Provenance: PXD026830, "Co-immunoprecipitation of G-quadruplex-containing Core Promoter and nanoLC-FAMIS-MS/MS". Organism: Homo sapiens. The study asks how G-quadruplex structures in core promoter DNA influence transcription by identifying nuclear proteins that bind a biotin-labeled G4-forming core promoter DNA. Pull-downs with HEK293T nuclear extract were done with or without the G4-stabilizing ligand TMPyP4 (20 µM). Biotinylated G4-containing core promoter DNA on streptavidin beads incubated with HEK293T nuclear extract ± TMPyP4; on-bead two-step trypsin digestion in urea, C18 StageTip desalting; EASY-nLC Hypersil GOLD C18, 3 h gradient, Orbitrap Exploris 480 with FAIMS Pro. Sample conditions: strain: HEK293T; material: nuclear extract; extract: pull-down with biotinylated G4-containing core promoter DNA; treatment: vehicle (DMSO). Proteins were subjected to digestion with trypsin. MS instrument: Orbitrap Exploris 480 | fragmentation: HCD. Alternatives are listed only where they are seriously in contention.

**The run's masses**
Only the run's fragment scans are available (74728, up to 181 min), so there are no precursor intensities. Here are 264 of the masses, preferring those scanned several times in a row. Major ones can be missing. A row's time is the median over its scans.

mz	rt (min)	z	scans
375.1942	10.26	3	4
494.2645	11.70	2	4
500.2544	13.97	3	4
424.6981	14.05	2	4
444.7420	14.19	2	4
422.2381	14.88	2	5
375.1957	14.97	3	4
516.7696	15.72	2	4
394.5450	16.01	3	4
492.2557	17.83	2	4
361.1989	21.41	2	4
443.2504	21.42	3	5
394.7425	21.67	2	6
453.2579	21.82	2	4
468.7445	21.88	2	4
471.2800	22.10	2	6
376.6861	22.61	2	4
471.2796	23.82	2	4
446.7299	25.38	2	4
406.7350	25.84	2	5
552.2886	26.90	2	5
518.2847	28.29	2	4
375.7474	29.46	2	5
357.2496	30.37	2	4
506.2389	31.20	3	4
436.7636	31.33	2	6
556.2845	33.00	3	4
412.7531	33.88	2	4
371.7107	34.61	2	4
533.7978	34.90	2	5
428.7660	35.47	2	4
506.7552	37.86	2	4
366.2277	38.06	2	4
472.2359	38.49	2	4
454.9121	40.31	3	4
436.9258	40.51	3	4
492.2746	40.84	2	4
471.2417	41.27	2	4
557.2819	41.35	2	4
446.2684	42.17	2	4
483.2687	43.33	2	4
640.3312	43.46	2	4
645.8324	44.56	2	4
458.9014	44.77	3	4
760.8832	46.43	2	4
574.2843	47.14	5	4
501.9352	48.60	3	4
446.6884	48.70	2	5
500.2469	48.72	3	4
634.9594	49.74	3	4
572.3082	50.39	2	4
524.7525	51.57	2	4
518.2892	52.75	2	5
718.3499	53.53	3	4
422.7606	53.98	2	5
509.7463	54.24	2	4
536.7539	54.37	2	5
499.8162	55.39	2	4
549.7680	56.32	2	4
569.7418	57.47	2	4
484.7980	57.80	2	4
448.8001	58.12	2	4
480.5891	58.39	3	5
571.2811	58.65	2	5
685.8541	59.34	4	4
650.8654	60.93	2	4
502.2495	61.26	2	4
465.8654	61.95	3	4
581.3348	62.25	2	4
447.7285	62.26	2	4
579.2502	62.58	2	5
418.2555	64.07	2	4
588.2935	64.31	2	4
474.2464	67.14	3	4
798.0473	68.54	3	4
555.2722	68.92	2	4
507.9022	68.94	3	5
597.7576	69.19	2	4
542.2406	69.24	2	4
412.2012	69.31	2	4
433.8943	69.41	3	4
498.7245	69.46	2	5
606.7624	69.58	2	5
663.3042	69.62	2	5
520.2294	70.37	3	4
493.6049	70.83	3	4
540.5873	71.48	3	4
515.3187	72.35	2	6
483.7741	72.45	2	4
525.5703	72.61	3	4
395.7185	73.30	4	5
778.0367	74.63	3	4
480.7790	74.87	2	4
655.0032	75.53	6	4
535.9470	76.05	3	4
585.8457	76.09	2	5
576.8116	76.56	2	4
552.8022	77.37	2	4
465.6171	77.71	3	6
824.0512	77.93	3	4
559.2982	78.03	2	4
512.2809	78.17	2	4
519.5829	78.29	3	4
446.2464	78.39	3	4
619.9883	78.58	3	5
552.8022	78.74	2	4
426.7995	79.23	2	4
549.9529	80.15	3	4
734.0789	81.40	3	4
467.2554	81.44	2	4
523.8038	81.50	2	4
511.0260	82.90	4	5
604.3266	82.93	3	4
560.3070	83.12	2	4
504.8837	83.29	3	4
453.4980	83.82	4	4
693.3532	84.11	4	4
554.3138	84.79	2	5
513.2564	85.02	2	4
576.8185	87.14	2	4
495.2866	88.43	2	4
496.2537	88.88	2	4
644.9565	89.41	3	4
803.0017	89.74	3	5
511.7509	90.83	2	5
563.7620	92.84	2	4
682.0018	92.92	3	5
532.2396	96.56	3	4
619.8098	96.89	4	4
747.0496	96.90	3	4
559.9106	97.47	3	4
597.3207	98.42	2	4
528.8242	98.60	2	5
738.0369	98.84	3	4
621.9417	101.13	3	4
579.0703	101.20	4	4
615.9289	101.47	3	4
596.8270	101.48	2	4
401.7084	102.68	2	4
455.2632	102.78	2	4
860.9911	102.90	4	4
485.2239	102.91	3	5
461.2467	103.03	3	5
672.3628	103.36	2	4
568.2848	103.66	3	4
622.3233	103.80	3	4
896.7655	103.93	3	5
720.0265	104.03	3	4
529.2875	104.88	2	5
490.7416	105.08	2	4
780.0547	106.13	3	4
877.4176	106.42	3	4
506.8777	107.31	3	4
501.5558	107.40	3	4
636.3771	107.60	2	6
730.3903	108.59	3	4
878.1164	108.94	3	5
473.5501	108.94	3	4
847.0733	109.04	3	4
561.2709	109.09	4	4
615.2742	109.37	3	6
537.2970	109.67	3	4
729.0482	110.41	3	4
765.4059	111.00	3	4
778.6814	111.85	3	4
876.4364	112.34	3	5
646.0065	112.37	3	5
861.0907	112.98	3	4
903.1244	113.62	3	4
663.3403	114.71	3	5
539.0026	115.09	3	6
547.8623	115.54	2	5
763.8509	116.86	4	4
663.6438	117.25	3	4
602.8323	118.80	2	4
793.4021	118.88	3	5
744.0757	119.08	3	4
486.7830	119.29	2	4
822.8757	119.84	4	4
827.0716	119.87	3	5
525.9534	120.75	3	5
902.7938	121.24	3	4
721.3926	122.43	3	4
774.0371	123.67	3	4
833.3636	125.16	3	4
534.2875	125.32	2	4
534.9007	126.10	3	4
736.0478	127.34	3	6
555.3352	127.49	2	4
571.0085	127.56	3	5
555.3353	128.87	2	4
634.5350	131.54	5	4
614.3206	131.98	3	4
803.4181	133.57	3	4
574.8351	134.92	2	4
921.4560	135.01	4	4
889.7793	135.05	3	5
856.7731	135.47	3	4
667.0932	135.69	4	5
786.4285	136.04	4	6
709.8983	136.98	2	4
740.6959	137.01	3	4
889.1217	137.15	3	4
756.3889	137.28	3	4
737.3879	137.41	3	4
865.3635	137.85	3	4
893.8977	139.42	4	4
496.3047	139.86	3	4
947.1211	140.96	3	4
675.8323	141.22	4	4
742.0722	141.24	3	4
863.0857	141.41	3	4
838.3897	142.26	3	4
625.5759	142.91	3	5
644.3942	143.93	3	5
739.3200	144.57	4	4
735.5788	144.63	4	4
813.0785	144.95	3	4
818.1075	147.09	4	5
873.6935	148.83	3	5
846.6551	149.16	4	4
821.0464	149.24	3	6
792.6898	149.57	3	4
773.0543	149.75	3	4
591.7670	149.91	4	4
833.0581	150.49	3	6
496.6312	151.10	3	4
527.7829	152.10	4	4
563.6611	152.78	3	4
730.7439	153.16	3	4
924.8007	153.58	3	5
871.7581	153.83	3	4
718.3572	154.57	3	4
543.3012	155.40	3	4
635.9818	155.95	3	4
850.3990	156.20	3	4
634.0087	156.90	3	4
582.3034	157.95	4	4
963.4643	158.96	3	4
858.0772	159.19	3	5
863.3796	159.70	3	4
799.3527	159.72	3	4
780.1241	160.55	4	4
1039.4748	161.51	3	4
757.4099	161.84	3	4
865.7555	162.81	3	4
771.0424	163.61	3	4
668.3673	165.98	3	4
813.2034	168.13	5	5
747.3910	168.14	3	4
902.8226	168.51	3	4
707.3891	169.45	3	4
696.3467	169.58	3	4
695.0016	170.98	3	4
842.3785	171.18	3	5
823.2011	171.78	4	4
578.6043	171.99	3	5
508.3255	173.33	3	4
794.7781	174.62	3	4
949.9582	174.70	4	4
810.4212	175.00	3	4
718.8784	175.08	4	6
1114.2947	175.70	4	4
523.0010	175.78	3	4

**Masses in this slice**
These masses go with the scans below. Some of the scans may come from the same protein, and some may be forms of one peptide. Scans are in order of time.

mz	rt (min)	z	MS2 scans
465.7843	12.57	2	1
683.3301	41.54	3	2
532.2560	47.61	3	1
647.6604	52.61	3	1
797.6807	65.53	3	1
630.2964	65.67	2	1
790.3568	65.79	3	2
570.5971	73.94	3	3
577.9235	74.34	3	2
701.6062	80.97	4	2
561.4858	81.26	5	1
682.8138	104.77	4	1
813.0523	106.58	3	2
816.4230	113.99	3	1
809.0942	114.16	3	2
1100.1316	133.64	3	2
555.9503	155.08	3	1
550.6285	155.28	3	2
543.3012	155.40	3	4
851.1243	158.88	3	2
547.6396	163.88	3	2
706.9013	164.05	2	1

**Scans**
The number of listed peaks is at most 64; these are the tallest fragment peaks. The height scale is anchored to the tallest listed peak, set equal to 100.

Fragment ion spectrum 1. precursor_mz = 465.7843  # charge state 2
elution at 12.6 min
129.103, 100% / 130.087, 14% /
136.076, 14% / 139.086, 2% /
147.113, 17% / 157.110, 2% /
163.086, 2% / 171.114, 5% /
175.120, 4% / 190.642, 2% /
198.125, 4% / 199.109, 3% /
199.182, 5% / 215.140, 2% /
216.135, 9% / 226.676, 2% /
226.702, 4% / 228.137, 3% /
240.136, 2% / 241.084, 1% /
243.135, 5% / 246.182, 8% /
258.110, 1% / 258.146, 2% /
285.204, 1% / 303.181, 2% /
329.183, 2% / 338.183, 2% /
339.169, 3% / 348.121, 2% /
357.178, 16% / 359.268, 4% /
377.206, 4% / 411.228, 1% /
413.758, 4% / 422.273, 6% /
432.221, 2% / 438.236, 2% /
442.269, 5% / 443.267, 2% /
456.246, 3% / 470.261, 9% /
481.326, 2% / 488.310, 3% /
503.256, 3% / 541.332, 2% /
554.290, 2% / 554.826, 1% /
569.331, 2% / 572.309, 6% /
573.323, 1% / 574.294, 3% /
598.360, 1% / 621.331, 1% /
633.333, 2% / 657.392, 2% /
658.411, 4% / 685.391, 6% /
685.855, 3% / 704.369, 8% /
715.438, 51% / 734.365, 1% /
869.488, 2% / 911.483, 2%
Fragment matches: {"y_1 +K": 147.113, "y_2 +V": 246.182, "y_3 +I": 359.268, "y_4 +E": 488.310, "y_6 +GI": 658.411, "y_7 +G": 715.438, "y_8^2 +K": 422.273, "b_2 +SK": 216.135, "b_5 +GGI": 443.267, "b_6 +E": 572.309, "b_7 +I": 685.391, "y_1-H2O": 129.103, "y_1-NH3": 130.087, "y_8-NH3^2": 413.758, "b_2-H2O": 198.125, "b_2-NH3": 199.109, "b_6-H2O": 554.290, "a_7": 657.392, "GGI internal": 228.137, "GGIE internal": 357.178}
First choice: SKGGIEIVK
P(correct): 99%

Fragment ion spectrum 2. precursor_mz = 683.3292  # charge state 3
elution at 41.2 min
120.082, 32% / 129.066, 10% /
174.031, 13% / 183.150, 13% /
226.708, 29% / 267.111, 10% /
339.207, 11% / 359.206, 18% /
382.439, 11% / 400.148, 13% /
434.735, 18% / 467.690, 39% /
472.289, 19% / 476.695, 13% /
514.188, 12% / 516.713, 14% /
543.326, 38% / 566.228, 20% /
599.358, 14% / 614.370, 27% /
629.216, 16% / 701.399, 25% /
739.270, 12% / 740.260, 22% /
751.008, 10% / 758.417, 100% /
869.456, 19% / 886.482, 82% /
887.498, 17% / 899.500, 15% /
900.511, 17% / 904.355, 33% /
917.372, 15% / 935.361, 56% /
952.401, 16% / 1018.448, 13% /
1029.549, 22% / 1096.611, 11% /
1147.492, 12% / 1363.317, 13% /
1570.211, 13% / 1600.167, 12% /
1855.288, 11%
Fragment matches: {"y_3 +SPR": 359.206, "y_4 +L": 472.289, "y_5 +A": 543.326, "y_6 +A": 614.370, "y_7 +S": 701.399, "y_8 +G": 758.417, "y_9 +Q": 886.482, "y_11 +PL": 1096.611, "b_9": 952.401, "b_9^2": 476.695, "y_9-NH3": 869.456, "y_9-H2O^2": 434.735, "b_9-NH3": 935.361, "b_9-H2O^2": 467.690, "b_10-NH3^2": 516.713, "HE internal": 267.111, "PLQ internal": 339.207, "PHESD internal": 566.228}
First choice: QGSNPHESDPLQGSAALSPR
P(correct): 90%

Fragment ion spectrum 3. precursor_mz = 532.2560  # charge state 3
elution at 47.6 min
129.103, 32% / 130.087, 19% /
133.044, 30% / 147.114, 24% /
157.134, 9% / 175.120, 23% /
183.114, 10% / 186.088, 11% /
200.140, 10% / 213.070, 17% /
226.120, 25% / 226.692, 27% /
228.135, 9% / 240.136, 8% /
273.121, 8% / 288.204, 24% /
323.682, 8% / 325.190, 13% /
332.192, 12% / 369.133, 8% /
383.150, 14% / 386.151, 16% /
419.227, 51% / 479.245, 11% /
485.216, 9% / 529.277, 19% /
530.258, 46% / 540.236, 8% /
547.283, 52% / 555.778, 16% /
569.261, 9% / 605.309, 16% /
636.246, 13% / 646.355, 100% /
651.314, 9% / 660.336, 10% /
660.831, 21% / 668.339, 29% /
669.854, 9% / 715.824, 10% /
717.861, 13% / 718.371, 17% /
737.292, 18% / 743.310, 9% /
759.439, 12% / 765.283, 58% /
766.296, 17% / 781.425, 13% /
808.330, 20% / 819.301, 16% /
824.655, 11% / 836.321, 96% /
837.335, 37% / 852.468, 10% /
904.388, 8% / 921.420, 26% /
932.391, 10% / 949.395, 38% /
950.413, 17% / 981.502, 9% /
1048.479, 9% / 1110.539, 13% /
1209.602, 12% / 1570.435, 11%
Fragment matches: {"y_1 +K": 147.114, "y_3 +GQ": 332.192, "y_4 +S": 419.227, "y_5 +Q": 547.283, "y_6 +V": 646.355, "y_6^2": 323.682, "y_7 +I": 759.439, "y_9 +E[Cation:Na]A": 981.502, "y_10 +E": 1110.539, "y_10^2": 555.778, "y_11 +V": 1209.602, "y_11^2": 605.309, "y_13^2 +PQ": 717.861, "b_3 +C[Carbamidomethyl]PQ": 386.151, "b_4 +V": 485.216, "b_6 +EE[Cation:Na]": 765.283, "b_7 +A": 836.321, "b_8 +I": 949.395, "b_9 +V": 1048.479, "y_1-H2O": 129.103, "y_1-NH3": 130.087, "y_5-H2O": 529.277, "y_5-NH3": 530.258, "y_12-H2O^2": 660.336, "y_12-NH3^2": 660.831, "b_7-NH3": 819.301, "b_8-NH3": 932.391, "a_1": 133.044, "a_6": 737.292, "a_7": 808.330, "GQ internal": 186.088, "QV-CO internal": 200.140, "PQ internal": 226.120, "QV internal": 228.135, "QSG internal": 273.121, "PQV internal": 325.190}
First choice: C[Carbamidomethyl]PQVEEAIVQSGQK with a sodium ion in place of a proton (+21.982 Da) (unlocalised)
P(correct): 90%

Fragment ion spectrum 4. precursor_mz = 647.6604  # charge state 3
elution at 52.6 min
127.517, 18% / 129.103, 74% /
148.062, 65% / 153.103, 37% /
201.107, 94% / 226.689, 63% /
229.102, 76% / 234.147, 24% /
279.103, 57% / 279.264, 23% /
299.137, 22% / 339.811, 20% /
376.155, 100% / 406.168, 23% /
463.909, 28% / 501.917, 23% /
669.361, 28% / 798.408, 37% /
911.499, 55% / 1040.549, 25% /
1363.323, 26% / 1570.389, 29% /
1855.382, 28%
Fragment matches: {"y_1 +E": 148.062, "y_2 +M": 279.103, "y_3 +P": 376.155, "b_7": 798.408, "b_8 +I": 911.499, "b_12^2": 669.361, "PSN internal": 299.137}
First choice: KLETNPDIKPSNVEPME
P(correct): 90%

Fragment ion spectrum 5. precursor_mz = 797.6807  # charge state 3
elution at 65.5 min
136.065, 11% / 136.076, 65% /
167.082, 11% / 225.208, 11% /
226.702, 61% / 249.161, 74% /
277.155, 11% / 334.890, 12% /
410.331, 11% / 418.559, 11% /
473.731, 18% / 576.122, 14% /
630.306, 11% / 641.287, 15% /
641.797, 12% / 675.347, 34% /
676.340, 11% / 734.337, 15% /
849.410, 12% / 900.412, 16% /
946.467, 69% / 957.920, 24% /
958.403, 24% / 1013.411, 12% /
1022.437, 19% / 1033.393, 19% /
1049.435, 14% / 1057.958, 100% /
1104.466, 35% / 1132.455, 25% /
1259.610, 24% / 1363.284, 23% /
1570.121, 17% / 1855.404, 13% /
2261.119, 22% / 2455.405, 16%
Fragment matches: no ion series assigned
First choice: unknown

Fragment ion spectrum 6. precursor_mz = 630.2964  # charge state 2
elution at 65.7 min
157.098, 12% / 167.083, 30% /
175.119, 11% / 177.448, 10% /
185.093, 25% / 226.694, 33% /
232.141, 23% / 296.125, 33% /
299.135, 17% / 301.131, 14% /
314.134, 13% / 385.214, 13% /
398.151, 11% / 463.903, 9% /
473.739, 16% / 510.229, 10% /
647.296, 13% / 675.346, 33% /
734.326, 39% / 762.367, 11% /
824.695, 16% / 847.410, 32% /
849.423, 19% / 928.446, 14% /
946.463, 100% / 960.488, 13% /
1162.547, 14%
Fragment matches: {"y_1 +R": 175.119, "y_6": 675.346, "y_7 +S": 762.367, "y_8 +S": 849.423, "y_9 +P": 946.463, "y_9^2": 473.739, "y_11 +SE": 1162.547, "b_2 +PS": 185.093, "b_3 +E": 314.134, "y_9-H2O": 928.446, "b_2-H2O": 167.083, "b_3-H2O": 296.125, "a_2": 157.098}
First choice: PSEPSSPQSSTR
P(correct): 99%

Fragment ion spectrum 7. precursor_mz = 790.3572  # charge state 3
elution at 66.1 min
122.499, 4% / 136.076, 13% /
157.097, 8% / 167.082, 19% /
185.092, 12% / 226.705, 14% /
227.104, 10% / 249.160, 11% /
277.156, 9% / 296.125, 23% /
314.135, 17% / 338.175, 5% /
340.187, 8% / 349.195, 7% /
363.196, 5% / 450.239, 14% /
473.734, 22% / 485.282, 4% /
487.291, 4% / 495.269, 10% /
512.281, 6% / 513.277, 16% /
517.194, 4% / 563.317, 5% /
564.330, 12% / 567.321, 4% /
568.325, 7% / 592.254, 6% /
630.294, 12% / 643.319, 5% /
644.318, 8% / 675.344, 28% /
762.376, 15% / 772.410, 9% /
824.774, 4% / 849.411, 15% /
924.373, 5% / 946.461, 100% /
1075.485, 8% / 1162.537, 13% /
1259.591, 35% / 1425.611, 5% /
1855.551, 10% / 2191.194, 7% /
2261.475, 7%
Compared with scan 6, this peptide measures about 1109.47 Da heavier. Shared peaks include that scan's y_6, y_7, y_8, y_9, y_9^2 and y_11.
Fragment matches: {"y_3 +STR": 363.196, "y_4 +S": 450.239, "y_6 +PQ": 675.344, "y_6^2": 338.175, "y_7 +S": 762.376, "y_8 +S": 849.411, "y_9 +P": 946.461, "y_9^2": 473.734, "y_11 +SE": 1162.537, "y_12 +P": 1259.591, "y_12^2": 630.294, "b_2 +YL": 277.156, "b_5 +AED": 592.254, "b_8 +SNM": 924.373, "a_2": 249.160, "PS-CO internal": 157.097, "PS-H2O internal": 167.082, "PS internal": 185.092, "EP internal": 227.104, "PSE-H2O internal": 296.125, "PSE internal": 314.135, "imm. Y": 136.076}
First choice: YLAEDSNMSVPSEPSSPQSSTR
P(correct): 99%

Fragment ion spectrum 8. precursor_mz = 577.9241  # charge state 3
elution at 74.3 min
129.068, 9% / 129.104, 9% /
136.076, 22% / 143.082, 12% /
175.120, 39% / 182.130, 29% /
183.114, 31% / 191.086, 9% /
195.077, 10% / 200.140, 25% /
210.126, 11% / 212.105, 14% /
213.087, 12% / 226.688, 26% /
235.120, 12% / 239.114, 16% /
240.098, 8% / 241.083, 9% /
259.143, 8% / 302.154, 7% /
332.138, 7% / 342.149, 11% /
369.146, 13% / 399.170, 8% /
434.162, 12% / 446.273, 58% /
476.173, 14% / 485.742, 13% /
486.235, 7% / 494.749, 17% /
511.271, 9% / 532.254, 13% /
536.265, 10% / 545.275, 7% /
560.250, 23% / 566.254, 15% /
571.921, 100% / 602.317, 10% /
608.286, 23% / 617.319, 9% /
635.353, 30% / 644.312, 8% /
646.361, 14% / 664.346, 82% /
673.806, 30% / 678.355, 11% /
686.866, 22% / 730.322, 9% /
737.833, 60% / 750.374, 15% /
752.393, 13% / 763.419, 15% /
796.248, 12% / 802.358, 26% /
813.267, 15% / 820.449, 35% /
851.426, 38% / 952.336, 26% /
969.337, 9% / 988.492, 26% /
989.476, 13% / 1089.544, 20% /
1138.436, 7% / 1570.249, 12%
Fragment matches: no ion series assigned
First choice: no reliable match

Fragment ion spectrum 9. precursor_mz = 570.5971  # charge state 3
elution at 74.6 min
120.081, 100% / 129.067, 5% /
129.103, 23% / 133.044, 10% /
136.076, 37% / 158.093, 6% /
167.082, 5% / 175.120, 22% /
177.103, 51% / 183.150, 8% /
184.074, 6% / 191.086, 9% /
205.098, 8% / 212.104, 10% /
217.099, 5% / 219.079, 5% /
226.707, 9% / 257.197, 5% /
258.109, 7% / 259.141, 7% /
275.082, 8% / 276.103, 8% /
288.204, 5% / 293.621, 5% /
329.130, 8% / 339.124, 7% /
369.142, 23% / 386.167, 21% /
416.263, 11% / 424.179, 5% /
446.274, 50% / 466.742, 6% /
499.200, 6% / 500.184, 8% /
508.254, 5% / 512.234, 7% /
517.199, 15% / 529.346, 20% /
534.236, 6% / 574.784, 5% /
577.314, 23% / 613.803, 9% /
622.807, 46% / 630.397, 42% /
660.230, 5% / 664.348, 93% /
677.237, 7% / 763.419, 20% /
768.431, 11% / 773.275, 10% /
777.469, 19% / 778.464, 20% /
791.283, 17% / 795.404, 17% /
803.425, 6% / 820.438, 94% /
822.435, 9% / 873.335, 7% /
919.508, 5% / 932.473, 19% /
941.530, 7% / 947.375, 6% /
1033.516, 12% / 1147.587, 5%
Fragment matches: {"y_1 +R": 175.120, "y_4 +GLT": 446.274, "y_5 +M": 577.314, "y_6 +S": 664.348, "y_7 +V": 763.419, "y_8 +G": 820.438, "y_9 +V": 919.508, "b_2 +QE": 258.109, "b_3 +Q": 386.167, "b_5 +MC[Carbamidomethyl]": 677.237, "b_6 +N": 791.283, "b_8 +VG": 947.375, "y_1-NH3": 158.093, "y_2-NH3": 259.141, "b_3-NH3": 369.142, "b_4-H2O": 499.200, "b_4-NH3": 500.184, "b_6-H2O": 773.275, "b_7-NH3": 873.335, "SM-CO internal": 191.086, "SM internal": 219.079, "C[Carbamidomethyl]N internal": 275.082, "SMG internal": 276.103, "imm. C(cam)": 133.044}
First choice: QEQMC[Carbamidomethyl]NVGVSMGLTR
P(correct): 99%
Further peaks fit a co-eluting peptide: KKPLDGEYFTLQIR, charge 3, m/z 569.99; its peaks: b_2 257.197, y_2 288.204, y_3 416.263, y_4 529.346, y_5 630.397, b_7 768.431, y_6 777.469

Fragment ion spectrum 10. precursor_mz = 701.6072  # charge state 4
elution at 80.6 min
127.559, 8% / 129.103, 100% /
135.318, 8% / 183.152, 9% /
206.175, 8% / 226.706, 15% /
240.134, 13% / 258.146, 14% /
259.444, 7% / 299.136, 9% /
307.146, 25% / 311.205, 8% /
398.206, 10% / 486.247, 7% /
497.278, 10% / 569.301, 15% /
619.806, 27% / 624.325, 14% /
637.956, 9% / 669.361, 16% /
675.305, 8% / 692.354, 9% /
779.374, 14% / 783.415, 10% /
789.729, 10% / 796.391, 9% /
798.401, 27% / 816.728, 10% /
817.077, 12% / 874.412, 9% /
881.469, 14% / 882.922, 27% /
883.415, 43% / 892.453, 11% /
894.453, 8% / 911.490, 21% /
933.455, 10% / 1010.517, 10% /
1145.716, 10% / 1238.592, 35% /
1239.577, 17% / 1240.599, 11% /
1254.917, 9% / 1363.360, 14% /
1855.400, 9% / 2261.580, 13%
Against scan 4, this peptide measures about 862.44 Da heavier. Recurring here: that scan's b_7, b_8 and b_12^2. Moved by the same mass: that scan's y_1 to 1010.517 (y_8 here), y_3 to 1238.592 (y_10 here).
Fragment matches: {"y_2 +C[Carbamidomethyl]K": 307.146, "y_5 +FGL": 624.325, "y_7 +KE": 881.469, "y_8 +E": 1010.517, "y_10 +PM": 1238.592, "y_10^2": 619.806, "y_15^2": 882.922, "y_23^3": 892.453, "b_7": 798.401, "b_8 +I": 911.490, "b_12^2": 669.361, "b_14^2 +VE": 783.415, "y_1-H2O": 129.103, "y_11-H2O^2": 675.305, "y_15-NH3^2": 874.412, "b_5-NH3": 569.301, "b_8-NH3": 894.453, "EK-H2O internal": 240.134, "EK internal": 258.146, "PSN internal": 299.136, "PSNV internal": 398.206}
First choice: KLETNPDIKPSNVEPMEKEFGLC[Carbamidomethyl]K
P(correct): 90%

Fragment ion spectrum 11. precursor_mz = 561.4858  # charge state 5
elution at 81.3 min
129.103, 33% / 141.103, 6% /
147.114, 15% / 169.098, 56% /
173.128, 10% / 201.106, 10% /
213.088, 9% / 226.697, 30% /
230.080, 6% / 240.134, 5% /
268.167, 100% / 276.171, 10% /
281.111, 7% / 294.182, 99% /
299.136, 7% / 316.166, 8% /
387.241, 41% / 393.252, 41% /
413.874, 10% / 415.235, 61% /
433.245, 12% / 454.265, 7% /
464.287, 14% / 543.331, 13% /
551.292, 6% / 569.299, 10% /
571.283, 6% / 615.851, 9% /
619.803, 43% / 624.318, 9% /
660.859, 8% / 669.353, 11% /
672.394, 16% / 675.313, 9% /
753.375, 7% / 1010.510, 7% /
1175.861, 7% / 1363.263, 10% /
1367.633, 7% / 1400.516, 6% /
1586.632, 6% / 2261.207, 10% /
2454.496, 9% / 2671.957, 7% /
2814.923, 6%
The same neutral mass as scan 10, at another charge. Shared peaks include scan 10's b_12^2, y_5, y_8 and y_10^2.
Fragment matches: {"y_1 +K": 147.114, "y_5": 624.318, "y_6 +E": 753.375, "y_8 +EK": 1010.510, "y_9^2 +M": 571.283, "y_10^2 +P": 619.803, "y_11 +E": 1367.633, "b_12^2": 669.353, "y_1-H2O": 129.103, "y_11-H2O^2": 675.313, "b_4-H2O": 454.265, "b_5-NH3": 569.299, "b_12-NH3^2": 660.859}
First choice: KLETNPDIKPSNVEPMEKEFGLC[Carbamidomethyl]K
P(correct): 90%

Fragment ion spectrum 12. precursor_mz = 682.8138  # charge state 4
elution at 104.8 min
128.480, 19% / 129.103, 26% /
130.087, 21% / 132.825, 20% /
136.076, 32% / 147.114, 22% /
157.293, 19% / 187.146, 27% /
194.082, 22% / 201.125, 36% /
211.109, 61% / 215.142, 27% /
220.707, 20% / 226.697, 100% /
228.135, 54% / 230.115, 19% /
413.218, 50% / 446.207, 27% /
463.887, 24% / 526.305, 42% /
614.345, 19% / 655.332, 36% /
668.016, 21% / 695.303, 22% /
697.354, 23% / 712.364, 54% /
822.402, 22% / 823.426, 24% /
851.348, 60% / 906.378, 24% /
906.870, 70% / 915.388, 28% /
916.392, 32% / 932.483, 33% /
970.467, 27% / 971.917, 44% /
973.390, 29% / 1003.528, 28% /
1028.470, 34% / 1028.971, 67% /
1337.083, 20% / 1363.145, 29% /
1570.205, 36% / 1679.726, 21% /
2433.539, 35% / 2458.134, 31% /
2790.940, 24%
Fragment matches: {"y_1 +K": 147.114, "y_3 +HE": 413.218, "y_4 +I": 526.305, "y_5 +E": 655.332, "y_6 +G": 712.364, "y_8 +EE": 970.467, "y_15^2": 851.348, "y_16^2 +Q": 915.388, "y_17^2 +L": 971.917, "y_18^2 +I": 1028.470, "b_2 +VQ": 228.135, "y_1-H2O": 129.103, "y_1-NH3": 130.087, "y_16-H2O^2": 906.378, "y_16-NH3^2": 906.870, "b_2-NH3": 211.109, "imm. Y": 136.076, "y_18^2 isotope": 1028.971}
First choice: VQSGMGLILQGYESGSEEEGEIHEK, carrying a sodium ion in place of a proton (+21.982 Da) at an undetermined site
P(correct): 40%

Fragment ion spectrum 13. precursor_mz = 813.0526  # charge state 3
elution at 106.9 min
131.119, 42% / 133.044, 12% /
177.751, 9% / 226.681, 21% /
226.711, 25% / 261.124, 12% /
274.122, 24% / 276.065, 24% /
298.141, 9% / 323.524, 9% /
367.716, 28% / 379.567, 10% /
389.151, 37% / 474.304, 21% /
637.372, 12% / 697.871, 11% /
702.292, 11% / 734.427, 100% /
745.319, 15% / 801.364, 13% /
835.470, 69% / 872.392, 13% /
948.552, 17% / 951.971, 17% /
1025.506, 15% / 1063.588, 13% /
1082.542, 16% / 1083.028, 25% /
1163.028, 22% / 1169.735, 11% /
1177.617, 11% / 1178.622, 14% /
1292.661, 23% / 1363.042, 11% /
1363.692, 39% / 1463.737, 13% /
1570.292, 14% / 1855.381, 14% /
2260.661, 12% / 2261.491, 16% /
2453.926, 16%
Fragment matches: {"y_4": 474.304, "y_5 +Y": 637.372, "y_6 +P": 734.427, "y_6^2": 367.716, "y_7 +T": 835.470, "y_8 +I": 948.552, "y_9 +D": 1063.588, "y_10 +N": 1177.617, "y_11 +D": 1292.661, "y_12 +A": 1363.692, "y_20^2": 1082.542, "b_2 +LC[Carbamidomethyl]": 274.122, "b_3 +D": 389.151, "b_14^2": 745.319, "PY internal": 261.124, "C[Carbamidomethyl]D internal": 276.065, "imm. C(cam)": 133.044, "y_10 isotope": 1178.622}
First choice: LC[Carbamidomethyl]DFGSASHVADNDITPYLVSR
P(correct): 99%

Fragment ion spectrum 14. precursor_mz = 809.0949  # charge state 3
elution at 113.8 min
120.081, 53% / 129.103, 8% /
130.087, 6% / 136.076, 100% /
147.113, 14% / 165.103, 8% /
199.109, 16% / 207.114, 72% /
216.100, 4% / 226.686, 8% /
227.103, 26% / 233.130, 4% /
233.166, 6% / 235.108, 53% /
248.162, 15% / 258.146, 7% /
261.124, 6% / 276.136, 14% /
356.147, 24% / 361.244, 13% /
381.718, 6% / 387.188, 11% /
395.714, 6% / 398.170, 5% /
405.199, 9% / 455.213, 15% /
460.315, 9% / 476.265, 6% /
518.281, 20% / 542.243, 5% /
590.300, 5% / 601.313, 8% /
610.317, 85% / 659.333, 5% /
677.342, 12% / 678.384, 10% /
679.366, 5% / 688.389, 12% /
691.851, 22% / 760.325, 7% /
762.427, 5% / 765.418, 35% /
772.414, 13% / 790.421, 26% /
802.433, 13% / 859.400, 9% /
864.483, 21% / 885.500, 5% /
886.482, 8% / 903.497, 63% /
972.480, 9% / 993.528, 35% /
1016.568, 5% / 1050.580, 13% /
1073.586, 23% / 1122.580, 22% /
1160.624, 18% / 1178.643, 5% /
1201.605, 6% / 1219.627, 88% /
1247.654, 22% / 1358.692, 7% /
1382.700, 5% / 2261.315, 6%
Fragment matches: {"y_1 +K": 147.113, "y_3 +EE": 405.199, "y_4 +I": 518.281, "y_6 +GI": 688.389, "y_7 +N": 802.433, "y_9 +LT": 1016.568, "y_10 +G": 1073.586, "y_11 +S": 1160.624, "y_12 +S": 1247.654, "b_5": 476.265, "b_6 +N": 590.300, "b_7 +S": 677.342, "b_8 +I": 790.421, "b_8^2": 395.714, "b_9 +L": 903.497, "b_10 +F": 1050.580, "b_11 +Q": 1178.643, "y_1-H2O": 129.103, "y_1-NH3": 130.087, "y_2-H2O": 258.146, "y_3-H2O": 387.188, "y_13-NH3": 1358.692, "b_7-H2O": 659.333, "b_8-H2O": 772.414, "b_9-H2O": 885.500, "b_9-NH3": 886.482, "a_8": 762.427, "imm. F": 120.081}
First choice: GPHLANSILFQSSGLTNGIIEEK
P(correct): 99%
Further peaks fit a co-eluting peptide: SFYPEEVSSMVLTK, charge 2, m/z 808.90; its peaks: b_2 235.108, y_2 248.162, y_3 361.244, b_3 398.170, y_4 460.315, y_6 678.384, y_7 765.418, y_8 864.483, y_9 993.528, y_10 1122.580, y_11 1219.627

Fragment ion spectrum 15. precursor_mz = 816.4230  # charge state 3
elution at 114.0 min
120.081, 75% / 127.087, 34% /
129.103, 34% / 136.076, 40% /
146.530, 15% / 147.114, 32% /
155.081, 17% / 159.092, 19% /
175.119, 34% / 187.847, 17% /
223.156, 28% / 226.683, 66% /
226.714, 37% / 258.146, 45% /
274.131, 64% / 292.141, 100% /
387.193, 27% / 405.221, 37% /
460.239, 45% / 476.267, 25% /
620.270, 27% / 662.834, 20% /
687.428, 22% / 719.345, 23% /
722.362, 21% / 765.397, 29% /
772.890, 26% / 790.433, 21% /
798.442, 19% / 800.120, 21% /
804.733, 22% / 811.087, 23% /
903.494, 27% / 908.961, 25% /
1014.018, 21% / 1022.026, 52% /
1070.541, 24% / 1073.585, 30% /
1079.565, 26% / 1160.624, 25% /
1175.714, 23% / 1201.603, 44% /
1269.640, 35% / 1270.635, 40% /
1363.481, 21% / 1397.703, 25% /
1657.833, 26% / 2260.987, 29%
Fragment matches: no ion series assigned
First choice: not identified

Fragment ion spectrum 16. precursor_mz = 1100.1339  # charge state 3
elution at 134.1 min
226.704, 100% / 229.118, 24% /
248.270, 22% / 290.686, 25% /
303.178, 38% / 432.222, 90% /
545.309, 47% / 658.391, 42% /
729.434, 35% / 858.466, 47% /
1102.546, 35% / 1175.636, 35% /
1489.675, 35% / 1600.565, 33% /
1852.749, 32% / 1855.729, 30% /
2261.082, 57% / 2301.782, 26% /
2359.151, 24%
Fragment matches: {"y_2 +QR": 303.178, "y_3 +E": 432.222, "y_4 +I": 545.309, "y_5 +L": 658.391, "y_6 +A": 729.434, "y_7 +E": 858.466, "y_9 +DE": 1102.546, "y_12 +EEE": 1489.675, "b_2 +VE": 229.118}
First choice: VEQESSSDDNLEDFDVEEEDEEALIEQR
P(correct): 90%

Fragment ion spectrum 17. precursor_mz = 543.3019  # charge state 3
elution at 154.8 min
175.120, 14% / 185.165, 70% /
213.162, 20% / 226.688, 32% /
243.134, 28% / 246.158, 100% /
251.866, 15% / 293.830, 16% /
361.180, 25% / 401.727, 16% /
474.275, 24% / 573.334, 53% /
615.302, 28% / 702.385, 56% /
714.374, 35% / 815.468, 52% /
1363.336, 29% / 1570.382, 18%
Fragment matches: {"y_1 +R": 175.120, "y_2 +A": 246.158, "y_3 +D": 361.180, "y_4 +L": 474.275, "y_5 +V": 573.334, "y_6 +E": 702.385, "y_7 +L": 815.468, "b_2 +VI": 213.162, "b_6": 615.302, "b_7 +V": 714.374, "a_2": 185.165, "IE internal": 243.134}
First choice: VIEASDVVLEVLDAR
P(correct): 99%

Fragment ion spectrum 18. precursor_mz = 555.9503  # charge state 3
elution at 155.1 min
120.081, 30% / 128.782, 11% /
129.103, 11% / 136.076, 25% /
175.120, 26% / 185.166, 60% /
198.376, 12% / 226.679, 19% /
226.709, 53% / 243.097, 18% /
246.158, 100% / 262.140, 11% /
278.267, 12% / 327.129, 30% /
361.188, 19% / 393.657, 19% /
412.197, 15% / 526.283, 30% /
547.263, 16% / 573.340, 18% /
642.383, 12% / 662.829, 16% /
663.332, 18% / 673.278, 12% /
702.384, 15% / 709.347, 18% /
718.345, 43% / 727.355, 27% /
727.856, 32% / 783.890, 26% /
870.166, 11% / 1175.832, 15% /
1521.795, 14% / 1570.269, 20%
Relative to scan 17, this peptide measures about 37.95 Da heavier. Shared peaks include scan 17's y_1, y_2, y_3, y_5 and y_6.
Fragment matches: {"y_1 +R": 175.120, "y_2 +A": 246.158, "y_3 +D": 361.188, "y_5 +VL": 573.340, "y_6 +E": 702.384, "y_12^2": 662.829, "y_13^2 +E": 727.355, "y_14^2 +I": 783.890, "y_13-H2O^2": 718.345, "a_2": 185.166, "y_12^2 isotope": 663.332, "y_13^2 isotope": 727.856}
First choice: VIEASDVVLEVLDAR with a calcium ion in place of two protons (+37.947 Da) (unlocalised)
P(correct): 90%

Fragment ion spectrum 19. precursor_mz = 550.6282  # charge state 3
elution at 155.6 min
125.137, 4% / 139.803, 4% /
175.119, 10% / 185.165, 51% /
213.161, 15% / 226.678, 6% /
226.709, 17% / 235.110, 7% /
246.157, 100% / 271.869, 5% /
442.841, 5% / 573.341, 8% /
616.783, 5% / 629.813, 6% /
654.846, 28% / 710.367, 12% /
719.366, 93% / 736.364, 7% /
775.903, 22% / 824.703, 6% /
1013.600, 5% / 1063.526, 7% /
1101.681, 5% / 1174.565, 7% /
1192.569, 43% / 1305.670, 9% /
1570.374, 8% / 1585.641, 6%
Against scan 17, this peptide measures about 21.98 Da heavier. Shared peaks include that scan's b_2, y_1, y_2 and y_5.
Fragment matches: {"y_1 +R": 175.119, "y_2 +A": 246.157, "y_5 +VLD": 573.341, "y_9": 1013.600, "y_12^2 +ASD[Cation:Na]": 654.846, "y_13^2 +E": 719.366, "y_14^2 +I": 775.903, "b_2 +VI": 213.161, "y_13-H2O^2": 710.367, "a_2": 185.165}
First choice: VIEASDVVLEVLDAR + a sodium ion in place of a proton (+21.982 Da) (site open)
P(correct): 90%

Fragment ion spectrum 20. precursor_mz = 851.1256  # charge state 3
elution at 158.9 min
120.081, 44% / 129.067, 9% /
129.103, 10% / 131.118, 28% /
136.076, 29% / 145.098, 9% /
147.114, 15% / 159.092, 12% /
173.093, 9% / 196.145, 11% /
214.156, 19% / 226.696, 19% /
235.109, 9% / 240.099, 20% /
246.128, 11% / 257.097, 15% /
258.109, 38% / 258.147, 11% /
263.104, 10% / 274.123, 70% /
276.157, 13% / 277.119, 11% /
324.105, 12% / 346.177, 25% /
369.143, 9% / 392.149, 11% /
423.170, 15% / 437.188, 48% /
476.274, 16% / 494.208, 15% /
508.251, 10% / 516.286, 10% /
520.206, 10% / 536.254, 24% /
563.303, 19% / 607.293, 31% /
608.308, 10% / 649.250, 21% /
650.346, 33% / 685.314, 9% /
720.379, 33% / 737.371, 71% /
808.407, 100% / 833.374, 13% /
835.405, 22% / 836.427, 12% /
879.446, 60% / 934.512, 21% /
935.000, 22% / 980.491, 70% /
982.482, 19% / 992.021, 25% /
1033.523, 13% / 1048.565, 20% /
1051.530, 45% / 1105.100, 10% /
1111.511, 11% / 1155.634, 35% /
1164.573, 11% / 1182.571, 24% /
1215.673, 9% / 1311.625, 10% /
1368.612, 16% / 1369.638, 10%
Fragment matches: {"y_10^2": 516.286, "y_12 +SP": 1215.673, "y_19^2": 992.021, "y_20^2 +I": 1048.565, "y_21^2 +I": 1105.100, "y_22^2 +T": 1155.634, "a_2": 214.156, "imm. F": 120.081}
First choice: QITIIDSPSFIVSPLNSSSALALR, carrying a sodium ion in place of a proton (+21.982 Da) at an undetermined site
P(correct): 25%
Not ruled out: SSVVGGFVSHYLLEKSRIC[Carbamidomethyl]VQGK isolated at M+1 [10%]
More than one peptide fits the precursor and some of the fragments.

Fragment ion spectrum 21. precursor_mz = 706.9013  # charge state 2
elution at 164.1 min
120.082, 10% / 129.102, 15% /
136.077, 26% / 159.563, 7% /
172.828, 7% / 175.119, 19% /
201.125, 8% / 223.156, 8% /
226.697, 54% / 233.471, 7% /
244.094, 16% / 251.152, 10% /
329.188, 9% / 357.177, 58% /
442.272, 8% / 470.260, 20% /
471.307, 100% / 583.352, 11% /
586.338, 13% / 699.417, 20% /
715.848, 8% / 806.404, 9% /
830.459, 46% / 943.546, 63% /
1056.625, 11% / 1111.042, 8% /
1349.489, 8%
Fragment matches: {"y_1 +R": 175.119, "y_4 +PAK": 471.307, "y_5 +D": 586.338, "y_6 +L": 699.417, "y_7 +M": 830.459, "y_8 +L": 943.546, "y_9 +I": 1056.625, "b_3 +LDQ": 357.177, "b_4 +I": 470.260, "b_5 +L": 583.352, "a_2": 201.125, "a_3": 329.188, "DQ internal": 244.094}
First choice: LDQILMLDPAKR
P(correct): 99%

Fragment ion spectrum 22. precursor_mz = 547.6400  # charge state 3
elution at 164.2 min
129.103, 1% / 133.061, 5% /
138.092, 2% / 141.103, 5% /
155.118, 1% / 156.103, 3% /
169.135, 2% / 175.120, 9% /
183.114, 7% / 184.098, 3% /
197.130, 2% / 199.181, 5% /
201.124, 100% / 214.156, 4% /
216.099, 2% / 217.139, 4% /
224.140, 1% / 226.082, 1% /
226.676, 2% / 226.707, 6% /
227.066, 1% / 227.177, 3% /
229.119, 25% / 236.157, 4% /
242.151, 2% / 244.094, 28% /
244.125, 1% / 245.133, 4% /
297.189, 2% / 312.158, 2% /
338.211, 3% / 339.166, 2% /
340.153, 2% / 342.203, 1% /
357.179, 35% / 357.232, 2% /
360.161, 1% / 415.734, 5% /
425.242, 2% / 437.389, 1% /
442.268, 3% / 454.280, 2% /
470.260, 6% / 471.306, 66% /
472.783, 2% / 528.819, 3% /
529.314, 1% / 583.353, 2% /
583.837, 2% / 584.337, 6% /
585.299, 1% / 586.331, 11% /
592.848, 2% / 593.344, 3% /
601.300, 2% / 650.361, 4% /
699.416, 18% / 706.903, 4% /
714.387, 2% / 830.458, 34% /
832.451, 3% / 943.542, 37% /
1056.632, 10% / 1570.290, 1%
Compared with scan 21, the neutral mass is about 228.11 Da heavier. Shared peaks include that scan's y_1, y_4, y_5, y_6, y_7, y_8 and y_9.
Fragment matches: {"y_1 +R": 175.120, "y_4 +PAK": 471.306, "y_4^2": 236.157, "y_5 +D": 586.331, "y_6 +L": 699.416, "y_7 +M": 830.458, "y_7^2": 415.734, "y_8 +L": 943.542, "y_9 +I": 1056.632, "y_9^2": 528.819, "y_10^2 +Q": 592.848, "y_11^2 +D": 650.361, "y_12^2 +L": 706.903, "b_2 +DL": 229.119, "b_3 +L": 342.203, "y_4-NH3": 454.280, "y_10-H2O^2": 583.837, "y_10-NH3^2": 584.337, "a_2": 201.124, "LL-CO internal": 199.181, "QI-CO internal": 214.156, "DQ-CO internal": 216.099, "LM-CO internal": 217.139, "LL internal": 227.177, "QI internal": 242.151, "DQ internal": 244.094, "LM internal": 245.133, "LDQ internal": 357.179, "MLD internal": 360.161, "LLDQ internal": 470.260, "y_10^2 isotope": 593.344}
First choice: DLLDQILMLDPAKR
P(correct): 99%

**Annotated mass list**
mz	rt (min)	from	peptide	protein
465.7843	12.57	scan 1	SKGGIEIVK	PRP4K
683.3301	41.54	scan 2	QGSNPHESDPLQGSAALSPR	DLX6
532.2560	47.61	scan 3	C[Carbamidomethyl]PQVEEAIVQSGQK + a sodium ion in place of a proton (+21.982 Da) (site open)	GNL3
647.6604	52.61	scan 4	KLETNPDIKPSNVEPME	GNL3
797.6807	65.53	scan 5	unlabelled	-
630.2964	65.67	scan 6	PSEPSSPQSSTR	PRP4K
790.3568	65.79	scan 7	YLAEDSNMSVPSEPSSPQSSTR	PRP4K
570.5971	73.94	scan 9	QEQMC[Carbamidomethyl]NVGVSMGLTR	GNL3
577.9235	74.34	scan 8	unlabelled	-
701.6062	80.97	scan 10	KLETNPDIKPSNVEPMEKEFGLC[Carbamidomethyl]K	GNL3
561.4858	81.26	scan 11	KLETNPDIKPSNVEPMEKEFGLC[Carbamidomethyl]K	GNL3
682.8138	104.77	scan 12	VQSGMGLILQGYESGSEEEGEIHEK plus a sodium ion in place of a proton (+21.982 Da), site not determined (only a guess)	PRP4K, if the peptide is right
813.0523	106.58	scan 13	LC[Carbamidomethyl]DFGSASHVADNDITPYLVSR	PRP4K
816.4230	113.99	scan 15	unlabelled	-
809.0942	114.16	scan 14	GPHLANSILFQSSGLTNGIIEEK	GNL3
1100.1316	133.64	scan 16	VEQESSSDDNLEDFDVEEEDEEALIEQR	PRP4K
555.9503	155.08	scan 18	VIEASDVVLEVLDAR, carrying a calcium ion in place of two protons (+37.947 Da) at an undetermined site	GNL3
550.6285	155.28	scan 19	VIEASDVVLEVLDAR plus a sodium ion in place of a proton (+21.982 Da), site not determined	GNL3
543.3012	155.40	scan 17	VIEASDVVLEVLDAR	GNL3
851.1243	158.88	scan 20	QITIIDSPSFIVSPLNSSSALALR with a sodium ion in place of a proton (+21.982 Da) (unlocalised) (only a guess)	GNL3, if the peptide is right
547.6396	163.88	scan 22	DLLDQILMLDPAKR	PRP4K
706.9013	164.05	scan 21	LDQILMLDPAKR	PRP4K

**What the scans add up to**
- Scans 1, 6, 7, 13, 16, 21 and 22: 7 peptides of Serine/threonine-protein kinase PRP4 homolog (PRP4K, Q13523). These scans cover residues 201-209, 514-541, 554-575, 832-853 and 978-991 of its 1007 residues. Scan 12 may belong here too.
- Scans 3, 4, 9, 10, 11, 14, 17, 18 and 19: 6 peptides of Guanine nucleotide-binding protein-like 3 (GNL3, Q9BVP2). These scans cover residues 91-114, 137-151, 158-171, 276-290 and 445-467 of its 549 residues. Scan 20 may belong here too.